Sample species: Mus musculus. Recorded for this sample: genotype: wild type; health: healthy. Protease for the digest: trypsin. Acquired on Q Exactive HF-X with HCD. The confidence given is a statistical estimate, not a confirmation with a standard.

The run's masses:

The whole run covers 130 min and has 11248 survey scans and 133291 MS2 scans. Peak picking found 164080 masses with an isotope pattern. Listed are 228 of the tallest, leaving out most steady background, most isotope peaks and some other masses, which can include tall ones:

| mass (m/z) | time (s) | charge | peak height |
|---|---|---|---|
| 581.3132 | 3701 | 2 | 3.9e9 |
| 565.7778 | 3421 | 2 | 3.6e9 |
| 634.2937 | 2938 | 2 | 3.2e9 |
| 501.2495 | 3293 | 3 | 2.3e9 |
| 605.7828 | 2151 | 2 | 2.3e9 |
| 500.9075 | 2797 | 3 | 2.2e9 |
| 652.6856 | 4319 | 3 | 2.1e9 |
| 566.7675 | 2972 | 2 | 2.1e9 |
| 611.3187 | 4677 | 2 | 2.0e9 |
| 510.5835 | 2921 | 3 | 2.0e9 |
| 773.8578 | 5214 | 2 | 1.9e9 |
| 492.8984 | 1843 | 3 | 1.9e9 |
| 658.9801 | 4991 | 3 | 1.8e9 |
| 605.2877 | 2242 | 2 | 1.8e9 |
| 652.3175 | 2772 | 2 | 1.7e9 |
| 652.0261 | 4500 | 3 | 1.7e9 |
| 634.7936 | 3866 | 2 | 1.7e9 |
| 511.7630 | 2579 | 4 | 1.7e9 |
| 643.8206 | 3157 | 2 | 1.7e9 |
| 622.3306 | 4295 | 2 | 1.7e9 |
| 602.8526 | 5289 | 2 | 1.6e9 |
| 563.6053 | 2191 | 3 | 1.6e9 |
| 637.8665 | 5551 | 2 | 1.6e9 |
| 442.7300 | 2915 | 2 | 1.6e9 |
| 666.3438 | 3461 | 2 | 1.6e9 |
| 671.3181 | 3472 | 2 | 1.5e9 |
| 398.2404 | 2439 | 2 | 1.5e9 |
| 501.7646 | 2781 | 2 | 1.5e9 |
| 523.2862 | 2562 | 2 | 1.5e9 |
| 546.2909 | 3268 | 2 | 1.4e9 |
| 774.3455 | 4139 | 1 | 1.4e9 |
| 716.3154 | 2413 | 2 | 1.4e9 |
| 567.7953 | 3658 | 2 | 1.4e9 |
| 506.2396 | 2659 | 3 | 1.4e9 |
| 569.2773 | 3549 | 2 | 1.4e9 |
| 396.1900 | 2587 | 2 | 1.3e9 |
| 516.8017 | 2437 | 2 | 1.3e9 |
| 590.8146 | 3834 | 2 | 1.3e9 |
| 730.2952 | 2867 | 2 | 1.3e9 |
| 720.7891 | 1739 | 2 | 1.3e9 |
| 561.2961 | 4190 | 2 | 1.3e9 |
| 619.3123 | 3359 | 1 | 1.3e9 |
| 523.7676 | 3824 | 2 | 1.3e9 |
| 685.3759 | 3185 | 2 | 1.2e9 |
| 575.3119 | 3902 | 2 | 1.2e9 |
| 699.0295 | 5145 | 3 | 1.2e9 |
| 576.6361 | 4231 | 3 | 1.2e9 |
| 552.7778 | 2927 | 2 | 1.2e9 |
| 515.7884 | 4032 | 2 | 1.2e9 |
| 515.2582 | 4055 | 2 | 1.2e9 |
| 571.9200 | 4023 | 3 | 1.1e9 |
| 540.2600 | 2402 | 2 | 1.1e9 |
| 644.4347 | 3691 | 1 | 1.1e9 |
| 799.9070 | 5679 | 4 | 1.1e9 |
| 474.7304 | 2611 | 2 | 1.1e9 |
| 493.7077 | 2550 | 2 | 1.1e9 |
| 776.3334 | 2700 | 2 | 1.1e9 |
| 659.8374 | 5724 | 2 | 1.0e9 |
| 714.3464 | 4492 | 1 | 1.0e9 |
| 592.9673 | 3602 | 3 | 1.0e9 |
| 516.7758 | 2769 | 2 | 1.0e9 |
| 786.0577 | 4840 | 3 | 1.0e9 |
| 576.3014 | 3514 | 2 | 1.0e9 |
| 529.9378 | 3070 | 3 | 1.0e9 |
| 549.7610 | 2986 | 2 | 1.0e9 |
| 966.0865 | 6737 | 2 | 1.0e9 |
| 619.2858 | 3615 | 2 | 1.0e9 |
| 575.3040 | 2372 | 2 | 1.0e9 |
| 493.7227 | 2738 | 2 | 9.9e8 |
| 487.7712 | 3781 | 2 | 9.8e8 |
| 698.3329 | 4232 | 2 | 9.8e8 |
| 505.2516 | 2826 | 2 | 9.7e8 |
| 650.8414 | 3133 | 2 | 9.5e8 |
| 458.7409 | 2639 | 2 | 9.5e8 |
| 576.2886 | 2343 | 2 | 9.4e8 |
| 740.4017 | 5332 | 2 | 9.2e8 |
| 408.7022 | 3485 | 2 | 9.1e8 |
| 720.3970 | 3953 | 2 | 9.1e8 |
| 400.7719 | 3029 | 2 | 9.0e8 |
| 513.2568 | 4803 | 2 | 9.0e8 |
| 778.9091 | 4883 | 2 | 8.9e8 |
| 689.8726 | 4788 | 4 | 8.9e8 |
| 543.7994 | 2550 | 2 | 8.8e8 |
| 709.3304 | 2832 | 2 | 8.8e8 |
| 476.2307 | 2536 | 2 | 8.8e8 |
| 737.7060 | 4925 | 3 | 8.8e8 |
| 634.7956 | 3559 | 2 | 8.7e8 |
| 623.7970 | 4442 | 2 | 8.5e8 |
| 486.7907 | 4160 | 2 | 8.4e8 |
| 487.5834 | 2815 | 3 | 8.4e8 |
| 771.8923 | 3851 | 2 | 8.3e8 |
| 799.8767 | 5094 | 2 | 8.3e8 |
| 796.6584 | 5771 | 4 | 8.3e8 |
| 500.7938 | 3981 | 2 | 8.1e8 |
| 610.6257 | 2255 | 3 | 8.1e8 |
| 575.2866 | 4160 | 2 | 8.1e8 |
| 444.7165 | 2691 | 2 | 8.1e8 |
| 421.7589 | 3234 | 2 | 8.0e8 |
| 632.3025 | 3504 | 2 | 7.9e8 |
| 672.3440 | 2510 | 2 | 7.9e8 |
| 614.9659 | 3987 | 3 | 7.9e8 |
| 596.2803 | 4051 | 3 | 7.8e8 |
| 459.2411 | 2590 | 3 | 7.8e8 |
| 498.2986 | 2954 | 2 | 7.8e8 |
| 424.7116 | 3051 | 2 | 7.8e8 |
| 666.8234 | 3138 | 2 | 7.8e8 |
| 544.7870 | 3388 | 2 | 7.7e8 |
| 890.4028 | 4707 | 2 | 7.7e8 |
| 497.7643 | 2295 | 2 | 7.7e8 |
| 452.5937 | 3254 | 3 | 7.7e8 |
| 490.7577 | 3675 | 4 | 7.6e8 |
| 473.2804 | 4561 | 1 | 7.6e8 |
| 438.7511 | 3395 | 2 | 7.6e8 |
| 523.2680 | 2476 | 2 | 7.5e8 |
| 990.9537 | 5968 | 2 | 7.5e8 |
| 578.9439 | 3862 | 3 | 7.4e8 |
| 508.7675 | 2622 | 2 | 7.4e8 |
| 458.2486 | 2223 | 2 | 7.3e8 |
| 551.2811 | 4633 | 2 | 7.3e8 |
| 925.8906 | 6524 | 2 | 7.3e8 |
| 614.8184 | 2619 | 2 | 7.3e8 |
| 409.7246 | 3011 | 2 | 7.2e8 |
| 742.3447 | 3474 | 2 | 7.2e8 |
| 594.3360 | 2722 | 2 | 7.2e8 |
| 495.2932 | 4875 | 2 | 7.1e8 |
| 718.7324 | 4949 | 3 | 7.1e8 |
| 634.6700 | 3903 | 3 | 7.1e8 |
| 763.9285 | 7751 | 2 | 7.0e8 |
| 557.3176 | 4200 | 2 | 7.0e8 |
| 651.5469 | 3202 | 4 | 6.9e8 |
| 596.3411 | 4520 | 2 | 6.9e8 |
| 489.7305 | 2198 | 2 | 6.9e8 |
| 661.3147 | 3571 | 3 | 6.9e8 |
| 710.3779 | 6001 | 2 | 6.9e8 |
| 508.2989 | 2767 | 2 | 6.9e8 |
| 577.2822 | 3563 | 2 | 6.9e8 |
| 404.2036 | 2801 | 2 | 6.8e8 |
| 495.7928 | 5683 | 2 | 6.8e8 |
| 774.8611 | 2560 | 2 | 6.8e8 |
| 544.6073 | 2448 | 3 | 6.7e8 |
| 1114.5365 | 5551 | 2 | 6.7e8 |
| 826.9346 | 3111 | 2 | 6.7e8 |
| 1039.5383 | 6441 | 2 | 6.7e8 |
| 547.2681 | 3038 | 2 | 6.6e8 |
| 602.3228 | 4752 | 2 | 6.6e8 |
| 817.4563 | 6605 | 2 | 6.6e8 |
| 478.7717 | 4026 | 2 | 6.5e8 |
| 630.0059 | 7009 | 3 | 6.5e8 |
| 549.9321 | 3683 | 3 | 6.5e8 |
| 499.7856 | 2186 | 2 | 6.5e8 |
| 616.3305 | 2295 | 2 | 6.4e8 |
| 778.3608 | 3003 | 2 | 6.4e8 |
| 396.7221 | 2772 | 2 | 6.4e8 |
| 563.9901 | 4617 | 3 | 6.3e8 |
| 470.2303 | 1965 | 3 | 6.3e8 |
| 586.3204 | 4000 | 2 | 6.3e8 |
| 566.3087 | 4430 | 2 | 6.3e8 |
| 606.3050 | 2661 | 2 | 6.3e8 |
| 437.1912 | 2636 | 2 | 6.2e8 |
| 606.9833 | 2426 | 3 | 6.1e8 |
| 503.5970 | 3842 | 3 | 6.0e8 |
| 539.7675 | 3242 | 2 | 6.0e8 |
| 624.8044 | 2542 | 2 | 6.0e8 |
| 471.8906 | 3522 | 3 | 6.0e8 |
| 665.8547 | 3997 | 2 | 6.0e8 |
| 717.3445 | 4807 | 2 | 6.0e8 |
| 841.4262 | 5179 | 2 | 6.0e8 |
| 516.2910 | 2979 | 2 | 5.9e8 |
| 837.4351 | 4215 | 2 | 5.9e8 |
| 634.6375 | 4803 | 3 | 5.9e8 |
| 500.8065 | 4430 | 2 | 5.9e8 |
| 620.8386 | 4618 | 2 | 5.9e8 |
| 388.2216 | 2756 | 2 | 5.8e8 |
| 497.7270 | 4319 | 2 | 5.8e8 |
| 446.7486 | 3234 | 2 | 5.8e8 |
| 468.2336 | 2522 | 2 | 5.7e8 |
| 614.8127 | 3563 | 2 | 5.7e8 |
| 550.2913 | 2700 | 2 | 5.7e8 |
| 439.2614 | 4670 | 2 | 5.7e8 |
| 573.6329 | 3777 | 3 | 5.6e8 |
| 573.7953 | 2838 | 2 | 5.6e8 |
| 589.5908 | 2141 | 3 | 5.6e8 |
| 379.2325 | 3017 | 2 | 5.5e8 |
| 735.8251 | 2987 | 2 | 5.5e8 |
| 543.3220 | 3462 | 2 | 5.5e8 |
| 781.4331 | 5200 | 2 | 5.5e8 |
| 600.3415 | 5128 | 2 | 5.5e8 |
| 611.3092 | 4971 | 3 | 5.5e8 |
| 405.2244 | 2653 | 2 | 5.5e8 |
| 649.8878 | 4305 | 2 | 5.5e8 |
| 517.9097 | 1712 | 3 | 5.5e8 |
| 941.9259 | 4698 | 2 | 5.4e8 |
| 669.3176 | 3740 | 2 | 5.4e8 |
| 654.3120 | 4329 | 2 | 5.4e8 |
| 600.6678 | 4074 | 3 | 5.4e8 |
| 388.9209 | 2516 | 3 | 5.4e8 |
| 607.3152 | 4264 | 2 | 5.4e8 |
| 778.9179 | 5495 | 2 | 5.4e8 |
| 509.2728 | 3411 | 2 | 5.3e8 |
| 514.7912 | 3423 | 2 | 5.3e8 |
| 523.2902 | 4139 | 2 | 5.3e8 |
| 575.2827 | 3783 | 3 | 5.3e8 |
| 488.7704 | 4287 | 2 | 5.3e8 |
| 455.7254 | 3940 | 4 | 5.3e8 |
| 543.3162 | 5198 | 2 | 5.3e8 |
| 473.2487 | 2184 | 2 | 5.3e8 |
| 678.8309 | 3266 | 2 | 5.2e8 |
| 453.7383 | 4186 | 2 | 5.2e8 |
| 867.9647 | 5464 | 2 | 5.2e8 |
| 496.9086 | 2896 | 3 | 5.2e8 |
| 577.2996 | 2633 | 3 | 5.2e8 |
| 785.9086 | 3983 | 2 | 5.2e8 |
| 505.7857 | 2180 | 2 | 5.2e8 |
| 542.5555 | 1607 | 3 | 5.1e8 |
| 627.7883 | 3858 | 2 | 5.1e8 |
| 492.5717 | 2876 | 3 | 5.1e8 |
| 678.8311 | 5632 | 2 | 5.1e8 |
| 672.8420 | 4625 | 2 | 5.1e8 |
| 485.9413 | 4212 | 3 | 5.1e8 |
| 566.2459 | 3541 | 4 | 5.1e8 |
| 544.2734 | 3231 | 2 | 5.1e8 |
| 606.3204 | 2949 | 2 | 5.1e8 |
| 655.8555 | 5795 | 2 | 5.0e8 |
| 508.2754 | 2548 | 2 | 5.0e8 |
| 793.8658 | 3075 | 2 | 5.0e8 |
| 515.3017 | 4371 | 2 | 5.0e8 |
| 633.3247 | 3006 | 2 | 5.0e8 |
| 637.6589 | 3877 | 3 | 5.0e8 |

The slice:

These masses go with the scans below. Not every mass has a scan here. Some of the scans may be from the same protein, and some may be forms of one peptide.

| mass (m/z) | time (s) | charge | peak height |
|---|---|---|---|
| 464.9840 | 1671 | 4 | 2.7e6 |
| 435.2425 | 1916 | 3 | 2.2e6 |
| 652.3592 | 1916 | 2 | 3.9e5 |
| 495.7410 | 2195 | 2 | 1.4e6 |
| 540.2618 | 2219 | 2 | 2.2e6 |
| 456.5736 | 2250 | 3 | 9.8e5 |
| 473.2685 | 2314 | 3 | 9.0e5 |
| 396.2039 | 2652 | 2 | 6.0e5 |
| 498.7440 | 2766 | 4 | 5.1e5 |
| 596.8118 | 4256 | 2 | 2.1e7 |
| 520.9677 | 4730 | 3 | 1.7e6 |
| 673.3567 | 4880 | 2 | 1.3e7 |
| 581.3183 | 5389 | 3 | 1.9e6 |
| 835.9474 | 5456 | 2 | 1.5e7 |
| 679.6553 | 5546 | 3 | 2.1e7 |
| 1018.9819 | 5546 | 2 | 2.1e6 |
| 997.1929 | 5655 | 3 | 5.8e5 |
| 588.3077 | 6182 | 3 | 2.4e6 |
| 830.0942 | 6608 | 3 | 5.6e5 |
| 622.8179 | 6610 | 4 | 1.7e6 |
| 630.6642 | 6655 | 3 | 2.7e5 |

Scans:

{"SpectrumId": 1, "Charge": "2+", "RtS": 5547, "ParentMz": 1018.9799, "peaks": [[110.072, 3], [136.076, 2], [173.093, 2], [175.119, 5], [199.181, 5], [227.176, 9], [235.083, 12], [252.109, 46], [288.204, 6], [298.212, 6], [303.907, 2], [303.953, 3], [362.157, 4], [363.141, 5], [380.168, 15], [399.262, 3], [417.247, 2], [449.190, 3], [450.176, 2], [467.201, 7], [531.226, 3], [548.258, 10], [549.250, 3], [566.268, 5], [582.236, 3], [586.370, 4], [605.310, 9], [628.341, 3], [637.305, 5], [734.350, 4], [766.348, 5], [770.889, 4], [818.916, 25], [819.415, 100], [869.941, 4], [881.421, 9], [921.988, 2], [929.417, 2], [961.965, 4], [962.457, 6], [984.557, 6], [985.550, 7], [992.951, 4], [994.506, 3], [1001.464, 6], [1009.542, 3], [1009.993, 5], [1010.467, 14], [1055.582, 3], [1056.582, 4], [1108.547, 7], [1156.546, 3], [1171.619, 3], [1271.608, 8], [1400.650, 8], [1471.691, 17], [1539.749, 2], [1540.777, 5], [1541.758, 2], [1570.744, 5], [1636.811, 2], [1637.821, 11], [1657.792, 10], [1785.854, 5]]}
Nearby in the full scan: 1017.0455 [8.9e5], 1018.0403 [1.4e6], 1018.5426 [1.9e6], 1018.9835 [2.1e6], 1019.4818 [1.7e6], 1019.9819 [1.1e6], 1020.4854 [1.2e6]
Peak labels:
m/z 252.11: b2
m/z 1471.69: y12
m/z 380.17: b3
m/z 1010.47: p-NH3^2+
m/z 235.08: b2-NH3
m/z 548.26: b5-H2O
m/z 1657.79: y14
m/z 881.42: y7
m/z 605.31: y5
m/z 1271.61: y10
m/z 1400.65: y11
m/z 1108.55: y9
m/z 467.20: b4
m/z 288.20: y2
m/z 363.14: b3-NH3
m/z 637.31: b6
m/z 566.27: b5
m/z 1785.85: y15
m/z 175.12: y1
m/z 766.35: b7
m/z 961.97: y16^2+
m/z 362.16: b3-H2O
m/z 734.35: y6
m/z 449.19: b4-H2O
m/z 1156.55: b10
m/z 110.07: H immonium
m/z 994.51: y8
m/z 136.08: Y immonium
m/z 450.18: b4-NH3
m/z 417.25: y3
m/z 929.42: b8
Shortlist:
1. NHQSVAEYNIFEGMELR - confident
Protein: Dihydropyrimidinase-related protein 3 (Dpysl3, Q62188)

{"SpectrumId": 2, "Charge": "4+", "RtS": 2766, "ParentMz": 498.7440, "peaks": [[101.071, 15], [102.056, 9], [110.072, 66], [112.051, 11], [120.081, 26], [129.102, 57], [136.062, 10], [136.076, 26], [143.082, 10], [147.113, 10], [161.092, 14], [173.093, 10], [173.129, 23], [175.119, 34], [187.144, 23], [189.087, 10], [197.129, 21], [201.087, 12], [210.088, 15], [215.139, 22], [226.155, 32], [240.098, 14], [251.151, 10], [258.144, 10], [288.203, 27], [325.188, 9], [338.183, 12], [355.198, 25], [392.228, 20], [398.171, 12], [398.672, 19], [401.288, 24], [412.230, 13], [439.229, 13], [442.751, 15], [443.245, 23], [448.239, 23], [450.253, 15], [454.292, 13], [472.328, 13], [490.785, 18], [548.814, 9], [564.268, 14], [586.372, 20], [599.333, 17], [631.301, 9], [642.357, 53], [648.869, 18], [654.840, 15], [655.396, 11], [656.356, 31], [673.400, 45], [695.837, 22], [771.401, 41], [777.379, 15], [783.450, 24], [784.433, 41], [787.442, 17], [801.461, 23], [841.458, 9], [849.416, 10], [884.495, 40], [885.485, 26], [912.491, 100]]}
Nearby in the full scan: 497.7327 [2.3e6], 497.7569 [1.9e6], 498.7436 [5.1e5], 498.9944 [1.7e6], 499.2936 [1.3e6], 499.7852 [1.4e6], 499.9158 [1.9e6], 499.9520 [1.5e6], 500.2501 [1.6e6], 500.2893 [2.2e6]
Peak labels:
m/z 110.07: H immonium
m/z 129.10: y1-H2O
m/z 656.36: y5
m/z 120.08: F immonium
m/z 136.08: Y immonium
m/z 695.84: y11^2+
m/z 101.07: Q immonium
m/z 161.09: a2
m/z 564.27: y13^3+
m/z 439.23: b4
m/z 412.23: y3
m/z 189.09: b2
m/z 258.14: y2-NH3
m/z 147.11: y1
m/z 102.06: E immonium
Shortlist:
1. TSLHYPESFHHPFHQK - fairly confident
Protein: Trafficking protein particle complex 8 (Trappc8, A0A286YCX6)

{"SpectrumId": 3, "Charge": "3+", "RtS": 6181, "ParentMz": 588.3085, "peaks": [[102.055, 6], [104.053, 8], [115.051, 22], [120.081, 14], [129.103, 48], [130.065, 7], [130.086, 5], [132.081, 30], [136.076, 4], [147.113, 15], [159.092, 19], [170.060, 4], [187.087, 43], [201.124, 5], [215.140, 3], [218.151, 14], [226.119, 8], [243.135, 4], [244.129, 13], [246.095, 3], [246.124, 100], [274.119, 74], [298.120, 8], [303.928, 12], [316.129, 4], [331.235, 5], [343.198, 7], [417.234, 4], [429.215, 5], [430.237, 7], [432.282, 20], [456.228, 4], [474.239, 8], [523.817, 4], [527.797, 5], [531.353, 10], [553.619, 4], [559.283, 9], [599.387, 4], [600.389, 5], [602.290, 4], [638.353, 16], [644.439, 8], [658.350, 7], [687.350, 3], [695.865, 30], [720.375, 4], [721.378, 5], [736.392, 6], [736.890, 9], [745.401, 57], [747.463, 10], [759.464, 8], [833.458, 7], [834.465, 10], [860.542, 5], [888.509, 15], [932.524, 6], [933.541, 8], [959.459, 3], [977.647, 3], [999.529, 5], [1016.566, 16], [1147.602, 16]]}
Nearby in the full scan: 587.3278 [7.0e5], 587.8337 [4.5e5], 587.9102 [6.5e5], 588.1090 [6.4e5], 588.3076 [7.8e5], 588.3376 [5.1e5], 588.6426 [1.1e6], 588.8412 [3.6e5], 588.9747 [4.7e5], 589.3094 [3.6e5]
Peak labels:
m/z 246.12: a2
m/z 274.12: b2
m/z 745.40: y13^2+
m/z 129.10: y1-H2O
m/z 695.87: y12^2+
m/z 432.28: y4
m/z 159.09: W immonium
m/z 638.35: y11^2+
m/z 1147.60: y10
m/z 1016.57: y9
m/z 888.51: y8
m/z 147.11: y1
m/z 218.15: y2
m/z 244.13: internal DK
m/z 531.35: y5
m/z 736.89: y13-NH3^2+
m/z 644.44: y6
m/z 759.46: y7
m/z 104.05: M immonium
m/z 474.24: internal VDKM
m/z 343.20: internal VDK
m/z 736.39: y13-H2O^2+
m/z 102.06: E immonium
m/z 999.53: y9-NH3
m/z 201.12: y2-NH3
m/z 331.24: y3
m/z 130.09: y1-NH3
m/z 687.35: y12-NH3^2+
m/z 215.14: internal TL
Shortlist:
1. SWVDKMQEDLVTLAK - confident
Protein: Voltage-dependent calcium channel subunit alpha-2/delta-1 (Cacna2d1, O08532)

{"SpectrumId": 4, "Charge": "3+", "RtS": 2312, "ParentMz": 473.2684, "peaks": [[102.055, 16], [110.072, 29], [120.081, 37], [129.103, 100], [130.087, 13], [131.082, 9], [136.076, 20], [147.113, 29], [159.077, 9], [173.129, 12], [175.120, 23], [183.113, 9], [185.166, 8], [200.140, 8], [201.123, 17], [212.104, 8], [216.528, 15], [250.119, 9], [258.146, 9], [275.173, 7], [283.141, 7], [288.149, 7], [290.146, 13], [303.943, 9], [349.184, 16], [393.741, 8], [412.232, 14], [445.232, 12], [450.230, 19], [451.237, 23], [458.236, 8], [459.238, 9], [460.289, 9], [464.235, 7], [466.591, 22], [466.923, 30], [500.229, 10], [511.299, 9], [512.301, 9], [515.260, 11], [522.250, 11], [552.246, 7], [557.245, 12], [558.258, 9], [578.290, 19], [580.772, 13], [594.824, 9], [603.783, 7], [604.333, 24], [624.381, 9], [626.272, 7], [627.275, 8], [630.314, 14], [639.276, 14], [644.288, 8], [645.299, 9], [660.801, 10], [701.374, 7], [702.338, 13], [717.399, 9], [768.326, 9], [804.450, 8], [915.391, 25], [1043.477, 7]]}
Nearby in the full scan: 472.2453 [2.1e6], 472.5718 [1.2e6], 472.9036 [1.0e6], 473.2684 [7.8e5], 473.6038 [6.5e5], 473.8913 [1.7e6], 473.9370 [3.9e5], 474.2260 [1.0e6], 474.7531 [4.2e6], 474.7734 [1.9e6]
Peak labels:
m/z 129.10: b2^2+
m/z 147.11: y1
m/z 604.33: y5
m/z 102.06: E immonium
m/z 130.09: y1-NH3
m/z 804.45: y7
Shortlist:
1. KKEVESLNETLK - fairly confident
Protein: Golgin subfamily A member 4 (Golga4, Q91VW5)
Probable second peptide in the scan: RMPDGSM(+15.99)LVHQK/3 at m/z 472.24, with y2 275.17, b2 288.15, y3 412.23, b4 500.23, y4 511.30, y5 624.38, b6 644.29

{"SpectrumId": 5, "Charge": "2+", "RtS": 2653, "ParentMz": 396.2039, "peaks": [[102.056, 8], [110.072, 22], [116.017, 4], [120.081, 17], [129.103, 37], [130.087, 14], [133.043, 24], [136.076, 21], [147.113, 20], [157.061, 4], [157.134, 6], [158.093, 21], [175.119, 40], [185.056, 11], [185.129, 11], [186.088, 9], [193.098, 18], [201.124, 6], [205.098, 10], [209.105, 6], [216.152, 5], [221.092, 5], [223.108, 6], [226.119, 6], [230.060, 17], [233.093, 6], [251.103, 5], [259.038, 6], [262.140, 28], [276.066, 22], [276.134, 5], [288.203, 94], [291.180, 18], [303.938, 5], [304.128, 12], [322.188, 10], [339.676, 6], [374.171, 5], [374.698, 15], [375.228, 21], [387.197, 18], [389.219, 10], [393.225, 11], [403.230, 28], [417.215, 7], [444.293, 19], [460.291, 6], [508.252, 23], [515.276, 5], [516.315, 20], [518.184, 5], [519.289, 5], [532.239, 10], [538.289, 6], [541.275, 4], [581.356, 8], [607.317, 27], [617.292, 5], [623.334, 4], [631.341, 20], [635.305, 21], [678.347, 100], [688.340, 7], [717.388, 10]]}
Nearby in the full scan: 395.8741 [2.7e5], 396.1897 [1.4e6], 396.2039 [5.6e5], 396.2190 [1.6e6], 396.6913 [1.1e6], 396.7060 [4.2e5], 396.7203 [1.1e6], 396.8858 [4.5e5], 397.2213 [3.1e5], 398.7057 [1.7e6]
Peak labels:
m/z 288.20: y2
m/z 175.12: y1
m/z 158.09: y1-NH3
m/z 387.20: p-H2O^2+
m/z 617.29: b8
m/z 519.29: y5
Shortlist:
1. GGGTSGSLR - confident
Protein: Nipped-B-like protein (Nipbl, Q6KCD5) (or a close relative)

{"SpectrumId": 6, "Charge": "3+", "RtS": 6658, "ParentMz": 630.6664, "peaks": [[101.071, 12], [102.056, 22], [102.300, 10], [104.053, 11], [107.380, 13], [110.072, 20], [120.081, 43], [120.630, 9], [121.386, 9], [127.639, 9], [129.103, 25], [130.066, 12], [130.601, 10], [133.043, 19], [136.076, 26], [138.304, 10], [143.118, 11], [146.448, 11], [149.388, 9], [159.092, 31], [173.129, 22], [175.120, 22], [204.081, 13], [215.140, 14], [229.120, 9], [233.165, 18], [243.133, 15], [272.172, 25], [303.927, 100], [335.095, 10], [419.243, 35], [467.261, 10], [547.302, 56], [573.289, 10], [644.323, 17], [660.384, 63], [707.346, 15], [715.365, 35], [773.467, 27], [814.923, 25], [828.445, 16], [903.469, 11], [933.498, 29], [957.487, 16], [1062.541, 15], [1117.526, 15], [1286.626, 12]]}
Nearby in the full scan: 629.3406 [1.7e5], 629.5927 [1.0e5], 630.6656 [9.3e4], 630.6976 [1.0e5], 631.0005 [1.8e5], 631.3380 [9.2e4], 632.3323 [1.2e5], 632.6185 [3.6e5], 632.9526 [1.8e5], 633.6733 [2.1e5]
Peak labels:
m/z 660.38: y5
m/z 547.30: y4
m/z 120.08: F immonium
m/z 419.24: y3
m/z 715.37: b7
m/z 933.50: y7
m/z 773.47: y6
m/z 272.17: y2
m/z 102.06: E immonium
m/z 175.12: y1
m/z 133.04: C(cam) immonium
m/z 644.32: b6
m/z 957.49: b9
m/z 828.45: b8
m/z 1117.53: b10
m/z 243.13: internal LE
m/z 1062.54: y8
m/z 215.14: internal LE-CO
m/z 101.07: Q immonium
m/z 467.26: y7^2+
m/z 573.29: b5
m/z 229.12: internal DL
Shortlist:
1. KSEDLAALEC(+57.02)LLQFPR - confident
Protein: Interferon-induced protein with tetratricopeptide repeats 3 (Ifit3, Q64345)

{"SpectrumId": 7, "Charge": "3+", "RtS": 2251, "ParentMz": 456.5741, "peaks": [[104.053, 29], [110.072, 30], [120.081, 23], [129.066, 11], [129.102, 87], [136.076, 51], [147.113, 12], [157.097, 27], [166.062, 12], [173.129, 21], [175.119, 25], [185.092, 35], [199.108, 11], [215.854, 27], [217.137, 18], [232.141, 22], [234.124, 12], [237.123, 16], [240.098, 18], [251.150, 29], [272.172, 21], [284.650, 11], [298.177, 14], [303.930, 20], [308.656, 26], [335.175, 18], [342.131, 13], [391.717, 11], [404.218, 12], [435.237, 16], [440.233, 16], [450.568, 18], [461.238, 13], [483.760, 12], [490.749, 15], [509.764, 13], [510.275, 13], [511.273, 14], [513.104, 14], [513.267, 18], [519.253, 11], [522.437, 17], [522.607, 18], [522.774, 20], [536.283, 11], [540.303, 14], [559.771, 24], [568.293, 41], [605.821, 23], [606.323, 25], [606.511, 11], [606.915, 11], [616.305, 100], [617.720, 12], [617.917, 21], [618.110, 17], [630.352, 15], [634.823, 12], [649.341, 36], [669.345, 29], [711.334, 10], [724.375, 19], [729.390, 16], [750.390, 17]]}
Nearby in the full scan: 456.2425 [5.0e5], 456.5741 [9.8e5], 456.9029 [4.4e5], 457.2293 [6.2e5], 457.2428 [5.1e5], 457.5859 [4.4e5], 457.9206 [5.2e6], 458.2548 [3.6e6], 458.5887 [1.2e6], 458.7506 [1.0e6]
Peak labels:
m/z 568.29: y5
m/z 110.07: H immonium
m/z 669.35: y6
m/z 175.12: y1
m/z 450.57: p-H2O^3+
m/z 335.18: y6^2+
m/z 240.10: b2-NH3
m/z 440.23: y3
m/z 435.24: y8^2+
m/z 490.75: y9-H2O^2+
m/z 511.27: y4
m/z 391.72: y7^2+
m/z 284.65: y5^2+
Shortlist:
1. QQIESLTGAHQR - confident
Protein: Golgin subfamily A member 4 (Golga4, Q91VW5)

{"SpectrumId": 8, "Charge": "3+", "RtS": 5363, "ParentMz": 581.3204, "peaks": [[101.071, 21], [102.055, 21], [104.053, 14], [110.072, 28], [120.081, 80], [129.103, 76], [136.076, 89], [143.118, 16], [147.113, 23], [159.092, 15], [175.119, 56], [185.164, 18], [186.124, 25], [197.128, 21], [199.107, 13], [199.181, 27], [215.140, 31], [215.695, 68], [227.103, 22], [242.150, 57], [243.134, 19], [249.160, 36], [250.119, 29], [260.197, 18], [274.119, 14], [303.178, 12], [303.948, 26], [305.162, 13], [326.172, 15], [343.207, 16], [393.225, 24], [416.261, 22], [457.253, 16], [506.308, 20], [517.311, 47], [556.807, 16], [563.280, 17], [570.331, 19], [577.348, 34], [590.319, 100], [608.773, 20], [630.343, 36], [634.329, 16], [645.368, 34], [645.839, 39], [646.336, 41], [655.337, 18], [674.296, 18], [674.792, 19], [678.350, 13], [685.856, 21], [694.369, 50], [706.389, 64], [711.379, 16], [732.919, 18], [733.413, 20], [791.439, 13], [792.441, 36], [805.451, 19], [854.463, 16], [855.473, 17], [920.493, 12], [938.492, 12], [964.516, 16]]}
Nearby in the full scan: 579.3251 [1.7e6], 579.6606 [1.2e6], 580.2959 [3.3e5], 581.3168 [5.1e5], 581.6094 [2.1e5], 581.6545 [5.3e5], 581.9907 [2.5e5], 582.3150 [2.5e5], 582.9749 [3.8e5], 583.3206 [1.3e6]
Peak labels:
m/z 136.08: Y immonium
m/z 120.08: F immonium
m/z 175.12: y1
m/z 517.31: y4
m/z 792.44: y6
m/z 645.37: y5
m/z 186.12: b2
m/z 416.26: y3
m/z 101.07: Q immonium
m/z 102.06: E immonium
m/z 964.52: y8
m/z 711.38: b13-NH3^2+
m/z 678.35: b6
m/z 303.18: y2
Shortlist:
1. GKYSELVTAFQTLQR selected as M+1 - fairly confident
Protein: Golgin subfamily A member 4 (Golga4, Q91VW5)

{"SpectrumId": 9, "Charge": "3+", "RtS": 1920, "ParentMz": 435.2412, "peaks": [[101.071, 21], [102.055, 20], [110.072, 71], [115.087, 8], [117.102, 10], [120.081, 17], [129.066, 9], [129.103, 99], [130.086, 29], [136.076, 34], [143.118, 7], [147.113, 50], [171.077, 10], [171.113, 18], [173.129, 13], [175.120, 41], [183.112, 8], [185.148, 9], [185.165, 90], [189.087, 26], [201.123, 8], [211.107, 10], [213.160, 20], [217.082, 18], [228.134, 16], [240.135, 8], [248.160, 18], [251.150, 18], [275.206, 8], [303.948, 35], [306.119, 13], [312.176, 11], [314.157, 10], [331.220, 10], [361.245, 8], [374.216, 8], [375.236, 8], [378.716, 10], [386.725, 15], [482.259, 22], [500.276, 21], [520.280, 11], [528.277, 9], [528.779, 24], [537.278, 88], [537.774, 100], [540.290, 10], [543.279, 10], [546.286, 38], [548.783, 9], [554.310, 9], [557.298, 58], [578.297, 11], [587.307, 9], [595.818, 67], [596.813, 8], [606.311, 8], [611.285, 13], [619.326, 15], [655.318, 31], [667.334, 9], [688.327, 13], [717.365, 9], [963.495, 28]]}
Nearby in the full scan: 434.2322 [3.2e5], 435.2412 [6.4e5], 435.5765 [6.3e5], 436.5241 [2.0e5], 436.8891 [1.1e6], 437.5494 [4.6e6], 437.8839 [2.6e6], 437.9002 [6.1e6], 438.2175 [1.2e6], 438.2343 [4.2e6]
Peak labels:
m/z 537.77: y9-NH3^2+
m/z 129.10: y1-H2O
m/z 185.17: a2
m/z 537.28: y9-H2O^2+
m/z 595.82: y10^2+
m/z 557.30: b5
m/z 147.11: y1
m/z 546.29: y9^2+
m/z 130.09: y1-NH3
m/z 963.50: y8
m/z 189.09: internal SE-CO
m/z 528.78: b9^2+
m/z 482.26: y8^2+
m/z 101.07: Q immonium
m/z 102.06: E immonium
m/z 213.16: b2
m/z 217.08: internal SE
m/z 248.16: y2
m/z 228.13: internal VQ
m/z 619.33: y5
m/z 587.31: y10-NH3^2+
m/z 361.25: y3
m/z 374.22: y6^2+
Shortlist:
1. IVQSEKEELTK - confident
Protein: Golgin subfamily A member 4 (Golga4, Q91VW5)

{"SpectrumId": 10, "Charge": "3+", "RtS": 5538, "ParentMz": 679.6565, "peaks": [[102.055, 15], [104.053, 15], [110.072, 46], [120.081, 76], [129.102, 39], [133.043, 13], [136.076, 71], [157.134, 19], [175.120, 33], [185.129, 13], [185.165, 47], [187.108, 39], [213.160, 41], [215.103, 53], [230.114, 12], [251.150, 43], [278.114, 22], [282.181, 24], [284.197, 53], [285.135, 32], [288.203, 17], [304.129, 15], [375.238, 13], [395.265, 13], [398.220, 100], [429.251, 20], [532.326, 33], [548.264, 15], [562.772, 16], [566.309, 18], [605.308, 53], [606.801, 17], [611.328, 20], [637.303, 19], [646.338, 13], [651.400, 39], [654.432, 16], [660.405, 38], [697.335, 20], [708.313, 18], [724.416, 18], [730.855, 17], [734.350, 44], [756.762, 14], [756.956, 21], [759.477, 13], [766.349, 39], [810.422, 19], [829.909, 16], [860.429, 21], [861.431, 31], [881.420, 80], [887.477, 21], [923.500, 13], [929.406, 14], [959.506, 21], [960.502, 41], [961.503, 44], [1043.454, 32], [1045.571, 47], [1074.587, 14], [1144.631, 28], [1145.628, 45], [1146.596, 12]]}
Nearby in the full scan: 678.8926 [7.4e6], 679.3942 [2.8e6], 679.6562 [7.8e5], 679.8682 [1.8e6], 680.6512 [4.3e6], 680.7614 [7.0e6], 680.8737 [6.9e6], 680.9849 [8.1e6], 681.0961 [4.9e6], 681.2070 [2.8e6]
Same neutral mass as scan 1, in a different charge state and at about the same time. Recurring here: that scan's b6, b7, b8, y1, y2, y5, y6 and y7.
Peak labels:
m/z 881.42: y7
m/z 120.08: F immonium
m/z 136.08: Y immonium
m/z 605.31: y5
m/z 110.07: H immonium
m/z 734.35: y6
m/z 766.35: b7
m/z 175.12: y1
m/z 1043.45: b9
m/z 637.30: b6
m/z 708.31: b12-NH3^2+
m/z 288.20: y2
m/z 104.05: M immonium
m/z 102.06: E immonium
m/z 548.26: b5-H2O
m/z 929.41: b8
Shortlist:
1. NHQSVAEYNIFEGMELR - confident
Protein: Dihydropyrimidinase-related protein 3 (Dpysl3, Q62188)
Probable second peptide in the scan: DVVGNDVATILSR/2 at m/z 679.87, with b2 215.10, y3 375.24, y6 660.41, y7 759.48, y10 1045.57, y11 1144.63

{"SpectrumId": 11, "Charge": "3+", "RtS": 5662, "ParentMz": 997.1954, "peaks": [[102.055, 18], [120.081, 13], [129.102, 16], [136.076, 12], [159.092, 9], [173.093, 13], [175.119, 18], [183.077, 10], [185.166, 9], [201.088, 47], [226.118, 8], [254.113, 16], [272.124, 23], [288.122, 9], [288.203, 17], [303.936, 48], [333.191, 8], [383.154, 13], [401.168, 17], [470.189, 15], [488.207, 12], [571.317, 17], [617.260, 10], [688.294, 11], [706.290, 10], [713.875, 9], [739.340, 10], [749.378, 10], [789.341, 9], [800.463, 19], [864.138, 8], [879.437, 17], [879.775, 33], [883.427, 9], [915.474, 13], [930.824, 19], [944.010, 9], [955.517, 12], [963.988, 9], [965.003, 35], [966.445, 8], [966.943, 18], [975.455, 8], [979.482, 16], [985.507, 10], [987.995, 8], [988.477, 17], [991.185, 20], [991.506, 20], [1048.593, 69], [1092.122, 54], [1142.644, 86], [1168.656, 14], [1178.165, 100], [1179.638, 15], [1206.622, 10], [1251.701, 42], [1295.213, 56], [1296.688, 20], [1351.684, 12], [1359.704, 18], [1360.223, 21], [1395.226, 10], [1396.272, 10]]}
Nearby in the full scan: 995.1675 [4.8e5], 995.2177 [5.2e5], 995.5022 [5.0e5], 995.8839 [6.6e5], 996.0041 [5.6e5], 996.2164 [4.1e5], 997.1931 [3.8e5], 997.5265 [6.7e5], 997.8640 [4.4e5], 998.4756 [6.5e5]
Peak labels:
m/z 1178.17: y22^2+
m/z 1142.64: y21^2+
m/z 1048.59: y19^2+
m/z 1295.21: y24^2+
m/z 1092.12: y20^2+
m/z 201.09: b2
m/z 1251.70: y23^2+
m/z 272.12: b3
m/z 991.51: p-NH3^3+
m/z 991.19: p-H2O^3+
m/z 800.46: y7
m/z 1359.70: y25^2+
m/z 102.06: a1
m/z 175.12: y1
m/z 401.17: b4
m/z 288.20: y2
m/z 571.32: y5
m/z 254.11: b3-H2O
m/z 470.19: b5-H2O
m/z 915.47: y8
m/z 120.08: F immonium
m/z 173.09: a2
m/z 383.15: b4-H2O
m/z 136.08: Y immonium
m/z 488.21: b5
m/z 1351.68: b26^2+
m/z 688.29: b7-H2O
m/z 1395.23: y26^2+
m/z 617.26: b6-H2O
m/z 183.08: b2-H2O
m/z 288.12: internal AES
m/z 789.34: b8-H2O
Shortlist:
1. EAAESFATSPLSYRPVAIALDTKGPEIR - fairly confident
Protein: Pyruvate kinase PKLR (Pklr, P53657)

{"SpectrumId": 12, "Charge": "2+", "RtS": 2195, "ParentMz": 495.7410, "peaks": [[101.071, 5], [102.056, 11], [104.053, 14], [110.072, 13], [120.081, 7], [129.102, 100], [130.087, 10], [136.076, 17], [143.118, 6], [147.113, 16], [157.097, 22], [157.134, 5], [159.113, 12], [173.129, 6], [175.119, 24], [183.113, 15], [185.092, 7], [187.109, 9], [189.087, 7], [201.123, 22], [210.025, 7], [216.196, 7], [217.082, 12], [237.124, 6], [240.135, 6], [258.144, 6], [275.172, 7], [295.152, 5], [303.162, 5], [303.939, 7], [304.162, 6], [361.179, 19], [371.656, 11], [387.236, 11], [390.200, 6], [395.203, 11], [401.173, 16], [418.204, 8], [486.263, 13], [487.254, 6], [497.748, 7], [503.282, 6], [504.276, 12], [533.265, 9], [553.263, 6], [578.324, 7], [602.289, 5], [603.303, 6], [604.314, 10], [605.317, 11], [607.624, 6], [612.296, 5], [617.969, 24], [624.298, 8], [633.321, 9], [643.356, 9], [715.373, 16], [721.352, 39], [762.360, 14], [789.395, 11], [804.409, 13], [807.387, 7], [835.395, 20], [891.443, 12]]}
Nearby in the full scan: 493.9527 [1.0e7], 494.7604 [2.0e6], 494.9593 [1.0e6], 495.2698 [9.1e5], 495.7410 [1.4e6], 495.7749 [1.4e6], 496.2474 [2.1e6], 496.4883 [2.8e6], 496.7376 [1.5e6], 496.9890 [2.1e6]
Peak labels:
m/z 175.12: y1
m/z 201.12: a2
m/z 762.36: y6
m/z 486.26: y4-H2O
m/z 504.28: y4
m/z 102.06: a1
m/z 633.32: y5
m/z 304.16: y2
m/z 487.25: y4-NH3
Shortlist:
1. EVEESLER - fairly confident
Protein: E3 ubiquitin-protein transferase MAEA (Maea, Q4VC33)
Probable second peptide in the scan: VSSDVIDQK/2 at m/z 495.76, with y1 147.11, b2 187.11, y2 275.17, y3 390.20, y4 503.28, y7 804.41, y8 891.44

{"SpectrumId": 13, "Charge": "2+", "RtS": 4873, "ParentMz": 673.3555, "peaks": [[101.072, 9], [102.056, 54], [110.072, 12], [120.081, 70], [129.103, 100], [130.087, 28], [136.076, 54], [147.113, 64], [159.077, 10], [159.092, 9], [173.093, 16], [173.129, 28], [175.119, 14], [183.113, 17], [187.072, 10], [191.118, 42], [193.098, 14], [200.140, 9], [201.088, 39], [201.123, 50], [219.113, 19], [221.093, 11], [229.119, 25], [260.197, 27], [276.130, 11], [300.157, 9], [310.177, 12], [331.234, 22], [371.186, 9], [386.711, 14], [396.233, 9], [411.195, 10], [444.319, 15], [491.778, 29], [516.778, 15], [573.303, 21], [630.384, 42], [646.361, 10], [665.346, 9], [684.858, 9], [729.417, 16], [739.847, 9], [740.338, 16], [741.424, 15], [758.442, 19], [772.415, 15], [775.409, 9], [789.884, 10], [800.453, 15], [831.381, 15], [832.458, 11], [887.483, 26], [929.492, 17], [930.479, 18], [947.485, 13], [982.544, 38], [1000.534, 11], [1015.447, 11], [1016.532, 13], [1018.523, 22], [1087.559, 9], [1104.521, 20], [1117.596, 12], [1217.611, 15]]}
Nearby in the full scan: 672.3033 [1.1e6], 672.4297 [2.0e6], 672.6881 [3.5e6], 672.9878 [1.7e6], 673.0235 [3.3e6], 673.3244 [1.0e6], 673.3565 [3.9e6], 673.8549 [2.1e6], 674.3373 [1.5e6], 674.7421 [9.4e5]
Peak labels:
m/z 129.10: y1-H2O
m/z 147.11: y1
m/z 102.06: a1
m/z 201.12: a2
m/z 130.09: y1-NH3
m/z 229.12: b2
m/z 1018.52: y9
m/z 947.49: y8
m/z 1117.60: y10
m/z 310.18: b3-H2O
m/z 832.46: y7
m/z 646.36: y5
m/z 159.09: W immonium
Shortlist:
1. EVVADSVWVDVK - fairly confident

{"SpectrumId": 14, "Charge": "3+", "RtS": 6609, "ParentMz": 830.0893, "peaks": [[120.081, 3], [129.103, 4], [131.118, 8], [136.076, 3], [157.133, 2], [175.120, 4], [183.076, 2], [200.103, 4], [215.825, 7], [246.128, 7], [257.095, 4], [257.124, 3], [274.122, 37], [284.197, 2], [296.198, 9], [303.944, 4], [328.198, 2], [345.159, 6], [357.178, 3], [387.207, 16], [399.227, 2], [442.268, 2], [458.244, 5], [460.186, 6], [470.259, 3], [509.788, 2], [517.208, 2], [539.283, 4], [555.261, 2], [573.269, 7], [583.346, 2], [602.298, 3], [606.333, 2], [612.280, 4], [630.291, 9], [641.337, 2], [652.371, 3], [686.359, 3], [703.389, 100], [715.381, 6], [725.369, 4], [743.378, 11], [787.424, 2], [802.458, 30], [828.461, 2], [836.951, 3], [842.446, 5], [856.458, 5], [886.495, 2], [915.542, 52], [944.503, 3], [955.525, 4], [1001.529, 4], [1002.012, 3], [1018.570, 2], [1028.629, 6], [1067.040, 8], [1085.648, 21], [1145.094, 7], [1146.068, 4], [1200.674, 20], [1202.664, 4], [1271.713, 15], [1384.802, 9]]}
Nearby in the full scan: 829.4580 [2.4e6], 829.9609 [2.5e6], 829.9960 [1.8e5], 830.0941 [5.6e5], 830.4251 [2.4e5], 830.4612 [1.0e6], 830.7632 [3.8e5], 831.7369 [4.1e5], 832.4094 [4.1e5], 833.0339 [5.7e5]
Peak labels:
m/z 1067.04: y18^2+
m/z 1145.09: y20^2+
m/z 458.24: y3
m/z 1001.53: y17^2+
m/z 200.10: b2
m/z 175.12: y1
m/z 257.12: b3
m/z 836.95: y14^2+
m/z 1018.57: y8
m/z 886.50: y15^2+
m/z 183.08: b2-NH3
m/z 787.42: y13^2+
m/z 509.79: y8^2+
Shortlist:
1. AQGVMDDVVNNVIDHIRPGPWR - fairly confident
Protein: StAR-related lipid transfer protein 4 (Stard4, Q99JV5)
Probable second peptide in the scan: LC(+57.02)LADGILVPGGFGIR/2 at m/z 829.46, with b2 274.12, b3 387.21, b5 573.27, y6 606.33, b6 630.29, y7 703.39, b7 743.38, y8 802.46, b8 856.46, y9 915.54, b9 955.53, y10 1028.63, y11 1085.65, y12 1200.67, y13 1271.71, y14 1384.80

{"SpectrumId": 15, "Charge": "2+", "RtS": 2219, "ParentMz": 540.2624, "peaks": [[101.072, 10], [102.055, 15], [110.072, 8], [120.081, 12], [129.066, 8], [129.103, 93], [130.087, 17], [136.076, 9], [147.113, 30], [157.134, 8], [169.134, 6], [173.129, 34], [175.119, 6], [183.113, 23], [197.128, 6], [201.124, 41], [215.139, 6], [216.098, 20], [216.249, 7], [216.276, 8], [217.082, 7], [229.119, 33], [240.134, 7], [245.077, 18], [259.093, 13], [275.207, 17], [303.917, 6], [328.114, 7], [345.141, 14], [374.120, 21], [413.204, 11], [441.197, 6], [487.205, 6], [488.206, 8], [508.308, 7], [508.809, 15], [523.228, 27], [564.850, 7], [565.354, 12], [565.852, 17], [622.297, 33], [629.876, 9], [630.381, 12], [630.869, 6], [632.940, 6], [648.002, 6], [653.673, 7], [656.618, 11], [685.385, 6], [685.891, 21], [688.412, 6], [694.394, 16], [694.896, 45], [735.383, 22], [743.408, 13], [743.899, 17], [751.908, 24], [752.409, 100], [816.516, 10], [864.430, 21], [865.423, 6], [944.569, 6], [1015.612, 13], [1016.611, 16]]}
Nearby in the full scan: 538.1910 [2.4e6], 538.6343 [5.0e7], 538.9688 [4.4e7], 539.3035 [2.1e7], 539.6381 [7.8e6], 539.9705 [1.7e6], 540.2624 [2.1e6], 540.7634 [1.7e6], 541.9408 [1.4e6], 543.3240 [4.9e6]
Peak labels:
m/z 622.30: y5
m/z 523.23: y4
m/z 735.38: y6
m/z 864.43: y7
m/z 216.10: b2
m/z 102.06: E immonium
m/z 345.14: b3
m/z 328.11: b3-NH3
m/z 175.12: y1
m/z 441.20: b4-NH3
Shortlist:
1. TNELVC(+57.02)TSR - fairly confident
Protein: Golgin subfamily A member 4 (Golga4, Q91VW5)

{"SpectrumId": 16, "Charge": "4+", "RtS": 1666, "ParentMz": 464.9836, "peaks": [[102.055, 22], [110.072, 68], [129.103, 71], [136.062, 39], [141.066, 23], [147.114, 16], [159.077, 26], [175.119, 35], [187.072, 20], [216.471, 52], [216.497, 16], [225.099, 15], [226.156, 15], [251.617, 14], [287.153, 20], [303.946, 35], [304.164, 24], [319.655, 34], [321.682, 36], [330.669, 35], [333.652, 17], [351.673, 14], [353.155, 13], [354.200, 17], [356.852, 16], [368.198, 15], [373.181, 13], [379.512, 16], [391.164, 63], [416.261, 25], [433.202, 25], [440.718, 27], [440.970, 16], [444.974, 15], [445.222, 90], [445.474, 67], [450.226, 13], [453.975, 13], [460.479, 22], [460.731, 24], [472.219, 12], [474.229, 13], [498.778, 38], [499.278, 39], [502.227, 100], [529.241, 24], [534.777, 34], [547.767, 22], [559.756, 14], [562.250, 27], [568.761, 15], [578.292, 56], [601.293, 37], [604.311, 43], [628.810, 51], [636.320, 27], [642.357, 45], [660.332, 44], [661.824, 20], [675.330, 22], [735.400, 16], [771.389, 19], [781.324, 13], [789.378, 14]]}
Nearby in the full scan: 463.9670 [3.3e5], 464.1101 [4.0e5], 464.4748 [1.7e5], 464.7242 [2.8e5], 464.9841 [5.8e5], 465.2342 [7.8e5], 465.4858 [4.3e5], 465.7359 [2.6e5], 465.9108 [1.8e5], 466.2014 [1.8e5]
Peak labels:
m/z 502.23: b4
m/z 110.07: H immonium
m/z 578.29: y9^2+
m/z 628.81: y10^2+
m/z 601.29: b5
m/z 175.12: y1
m/z 534.78: y8^2+
m/z 562.25: y4
m/z 433.20: y3
m/z 304.16: y2
m/z 460.73: p-NH3^4+
m/z 460.48: p-H2O^4+
m/z 102.06: E immonium
m/z 675.33: y5
m/z 356.85: y8^3+
m/z 351.67: b6^2+
m/z 789.38: b7
m/z 251.62: b4^2+
m/z 373.18: b3
m/z 474.23: a4
m/z 353.16: internal SHQ
Shortlist:
1. TRDEVTSHQKLEEER - confident
Protein: CAP-Gly domain-containing linker protein 1 (Clip1, Q922J3)

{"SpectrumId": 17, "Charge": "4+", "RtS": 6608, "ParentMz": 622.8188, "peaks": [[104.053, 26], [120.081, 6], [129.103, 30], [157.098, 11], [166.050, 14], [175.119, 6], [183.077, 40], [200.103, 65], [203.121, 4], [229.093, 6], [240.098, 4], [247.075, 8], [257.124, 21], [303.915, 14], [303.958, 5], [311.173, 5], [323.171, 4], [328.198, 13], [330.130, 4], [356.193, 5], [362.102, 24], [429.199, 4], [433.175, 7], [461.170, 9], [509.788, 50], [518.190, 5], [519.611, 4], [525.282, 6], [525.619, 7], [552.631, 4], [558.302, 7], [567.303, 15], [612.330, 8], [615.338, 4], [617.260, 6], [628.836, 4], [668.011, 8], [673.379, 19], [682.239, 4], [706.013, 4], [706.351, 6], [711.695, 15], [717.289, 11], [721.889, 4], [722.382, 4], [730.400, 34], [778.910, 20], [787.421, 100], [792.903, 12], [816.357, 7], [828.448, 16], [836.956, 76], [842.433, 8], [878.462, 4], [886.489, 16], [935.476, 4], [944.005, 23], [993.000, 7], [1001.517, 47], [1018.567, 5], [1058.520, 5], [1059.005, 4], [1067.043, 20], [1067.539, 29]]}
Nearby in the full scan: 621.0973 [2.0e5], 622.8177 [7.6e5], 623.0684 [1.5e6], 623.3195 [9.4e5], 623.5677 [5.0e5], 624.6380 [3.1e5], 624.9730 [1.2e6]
The same neutral mass as scan 14, at another charge and at about the same time. The peaks in common include that scan's y1, y8, y8^2+, y13^2+, y14^2+, y15^2+, y17^2+ and y18^2+.
Peak labels:
m/z 787.42: y13^2+
m/z 836.96: y14^2+
m/z 200.10: b2
m/z 509.79: y8^2+
m/z 1001.52: y17^2+
m/z 183.08: b2-NH3
m/z 730.40: y12^2+
m/z 129.10: internal GV-CO
m/z 1067.54: y18^2+ isotope
m/z 104.05: M immonium
m/z 362.10: internal MDD
m/z 944.01: y16^2+
m/z 257.12: b3
m/z 1067.04: y18^2+
m/z 778.91: y13-NH3^2+
m/z 673.38: y11^2+
m/z 828.45: y14-NH3^2+
m/z 886.49: y15^2+
m/z 567.30: y9^2+
m/z 711.70: y18^3+
m/z 328.20: a4
m/z 157.10: internal GV
m/z 717.29: b7
m/z 461.17: internal VMDD
m/z 668.01: y17^3+
m/z 247.08: internal MD
m/z 612.33: y5
m/z 993.00: y17-NH3^2+
m/z 525.62: y13^3+ isotope
m/z 816.36: b8
m/z 558.30: y14^3+
m/z 175.12: y1
m/z 229.09: internal NN
m/z 525.28: y13^3+
m/z 356.19: b4
m/z 1058.52: y18-NH3^2+
m/z 1018.57: y8
m/z 240.10: b3-NH3
m/z 721.89: y12-NH3^2+
m/z 330.13: internal DDV
m/z 429.20: internal DDVV
Shortlist:
1. AQGVMDDVVNNVIDHIRPGPWR - confident
Protein: StAR-related lipid transfer protein 4 (Stard4, Q99JV5)

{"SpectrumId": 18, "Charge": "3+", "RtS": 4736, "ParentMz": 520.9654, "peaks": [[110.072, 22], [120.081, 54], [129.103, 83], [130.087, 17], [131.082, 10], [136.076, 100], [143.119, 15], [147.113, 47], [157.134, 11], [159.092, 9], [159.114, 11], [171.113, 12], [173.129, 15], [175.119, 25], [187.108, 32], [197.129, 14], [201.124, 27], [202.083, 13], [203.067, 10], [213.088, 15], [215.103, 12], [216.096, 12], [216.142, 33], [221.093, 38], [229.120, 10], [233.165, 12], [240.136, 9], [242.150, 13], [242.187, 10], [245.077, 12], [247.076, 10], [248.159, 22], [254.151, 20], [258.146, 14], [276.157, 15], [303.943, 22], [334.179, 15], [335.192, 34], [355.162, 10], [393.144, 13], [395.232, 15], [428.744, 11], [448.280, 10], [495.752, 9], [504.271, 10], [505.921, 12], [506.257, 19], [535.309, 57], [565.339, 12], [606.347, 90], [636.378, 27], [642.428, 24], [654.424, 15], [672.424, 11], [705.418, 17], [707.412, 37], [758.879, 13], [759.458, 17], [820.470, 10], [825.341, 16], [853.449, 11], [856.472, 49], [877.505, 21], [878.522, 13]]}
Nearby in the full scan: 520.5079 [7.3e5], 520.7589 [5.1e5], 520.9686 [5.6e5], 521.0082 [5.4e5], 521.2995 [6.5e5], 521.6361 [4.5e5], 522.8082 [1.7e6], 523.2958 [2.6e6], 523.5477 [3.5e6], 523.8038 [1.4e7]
Peak labels:
m/z 606.35: y6
m/z 129.10: y1-H2O
m/z 535.31: y5
m/z 856.47: b8
m/z 147.11: y1
m/z 335.19: y3
m/z 248.16: y2
m/z 705.42: y7
m/z 130.09: y1-NH3
m/z 654.42: b6
m/z 258.15: internal GLS
m/z 428.74: b8^2+
m/z 448.28: y4
m/z 242.19: b2
m/z 240.14: internal GLS-H2O
m/z 159.09: y3-H2O^2+
Shortlist:
1. IKLEGLSDVASISTK - confident
Protein: StAR-related lipid transfer protein 4 (Stard4, Q99JV5)

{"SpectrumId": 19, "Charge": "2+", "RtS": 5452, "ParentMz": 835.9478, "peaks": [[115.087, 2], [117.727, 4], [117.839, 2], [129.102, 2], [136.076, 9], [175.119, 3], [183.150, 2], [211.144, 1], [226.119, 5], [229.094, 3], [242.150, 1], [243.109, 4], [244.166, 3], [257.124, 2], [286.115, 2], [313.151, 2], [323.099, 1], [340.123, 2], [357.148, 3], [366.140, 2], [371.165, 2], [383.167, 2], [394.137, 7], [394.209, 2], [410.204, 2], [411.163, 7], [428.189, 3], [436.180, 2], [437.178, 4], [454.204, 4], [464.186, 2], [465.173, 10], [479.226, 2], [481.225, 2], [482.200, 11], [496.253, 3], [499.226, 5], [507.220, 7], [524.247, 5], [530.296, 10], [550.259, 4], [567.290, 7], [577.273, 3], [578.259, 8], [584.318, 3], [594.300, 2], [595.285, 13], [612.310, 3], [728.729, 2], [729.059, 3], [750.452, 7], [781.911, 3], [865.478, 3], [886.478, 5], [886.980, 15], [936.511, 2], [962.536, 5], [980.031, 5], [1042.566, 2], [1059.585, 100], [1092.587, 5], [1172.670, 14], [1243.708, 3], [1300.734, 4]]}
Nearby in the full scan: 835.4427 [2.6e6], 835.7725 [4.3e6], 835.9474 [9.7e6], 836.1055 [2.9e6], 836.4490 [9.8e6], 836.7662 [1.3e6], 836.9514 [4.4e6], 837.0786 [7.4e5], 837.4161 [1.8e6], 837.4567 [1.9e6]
Peak labels:
m/z 1059.59: y9
m/z 1172.67: y10
m/z 595.29: b7-NH3
m/z 482.20: b6-NH3
m/z 530.30: y9^2+
m/z 136.08: Y immonium
m/z 750.45: y6
m/z 411.16: b5-NH3
m/z 962.54: y8
m/z 499.23: b6
m/z 1300.73: y12
m/z 243.11: internal NGA
m/z 612.31: b7
m/z 1243.71: y11
m/z 865.48: y7
m/z 428.19: b5
m/z 584.32: a7
m/z 175.12: y1
m/z 229.09: internal NN
m/z 1042.57: y9-NH3
m/z 594.30: b7-H2O
m/z 286.12: internal NNG
m/z 115.09: a2
m/z 257.12: b3
m/z 371.17: b4
m/z 183.15: internal LP-CO
m/z 211.14: internal LP
m/z 242.15: internal GAL
Shortlist:
1. AANNGALPPDLSYIVR - confident
Protein: Cytochrome c1, heme protein, mitochondrial (Cyc1, Q9D0M3)

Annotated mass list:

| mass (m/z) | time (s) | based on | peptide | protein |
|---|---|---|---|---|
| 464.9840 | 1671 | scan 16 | TRDEVTSHQKLEEER | Clip1 |
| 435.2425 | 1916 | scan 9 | IVQSEKEELTK | Golga4 |
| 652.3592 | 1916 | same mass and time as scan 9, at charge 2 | IVQSEKEELTK | Golga4 |
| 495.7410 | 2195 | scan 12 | EVEESLER | Maea |
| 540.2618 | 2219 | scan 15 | TNELVC(+57.02)TSR | Golga4 |
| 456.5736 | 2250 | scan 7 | QQIESLTGAHQR | Golga4 |
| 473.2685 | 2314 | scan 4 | KKEVESLNETLK | Golga4 |
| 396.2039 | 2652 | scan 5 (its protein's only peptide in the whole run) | GGGTSGSLR | Nipbl (or a close relative) (rests on one peptide) |
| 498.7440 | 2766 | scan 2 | TSLHYPESFHHPFHQK | Trappc8 |
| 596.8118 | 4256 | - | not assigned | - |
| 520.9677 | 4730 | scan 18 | IKLEGLSDVASISTK | Stard4 |
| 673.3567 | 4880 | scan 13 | EVVADSVWVDVK | - |
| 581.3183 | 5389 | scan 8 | GKYSELVTAFQTLQR selected as M+1 | Golga4 |
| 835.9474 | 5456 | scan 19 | AANNGALPPDLSYIVR | Cyc1 |
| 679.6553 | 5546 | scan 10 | NHQSVAEYNIFEGMELR | Dpysl3 |
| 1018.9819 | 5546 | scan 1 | NHQSVAEYNIFEGMELR | Dpysl3 |
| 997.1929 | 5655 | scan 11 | EAAESFATSPLSYRPVAIALDTKGPEIR | Pklr |
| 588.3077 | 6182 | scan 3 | SWVDKMQEDLVTLAK | Cacna2d1 |
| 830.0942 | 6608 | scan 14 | AQGVMDDVVNNVIDHIRPGPWR | Stard4 |
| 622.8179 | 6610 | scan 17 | AQGVMDDVVNNVIDHIRPGPWR | Stard4 |
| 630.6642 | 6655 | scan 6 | KSEDLAALEC(+57.02)LLQFPR | Ifit3 |

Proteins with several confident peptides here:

- Scans 4, 7, 8, 9 and 15: 5 peptides of Golgin subfamily A member 4 (Golga4, Q91VW5). These scans cover residues 176-190, 1042-1053, 1097-1107, 1247-1255 and 1553-1564 of its 2238 residues.
- Scans 14, 17 and 18: 2 peptides of StAR-related lipid transfer protein 4 (Stard4, Q99JV5). These scans cover residues 15-29 and 71-92 of its 224 residues.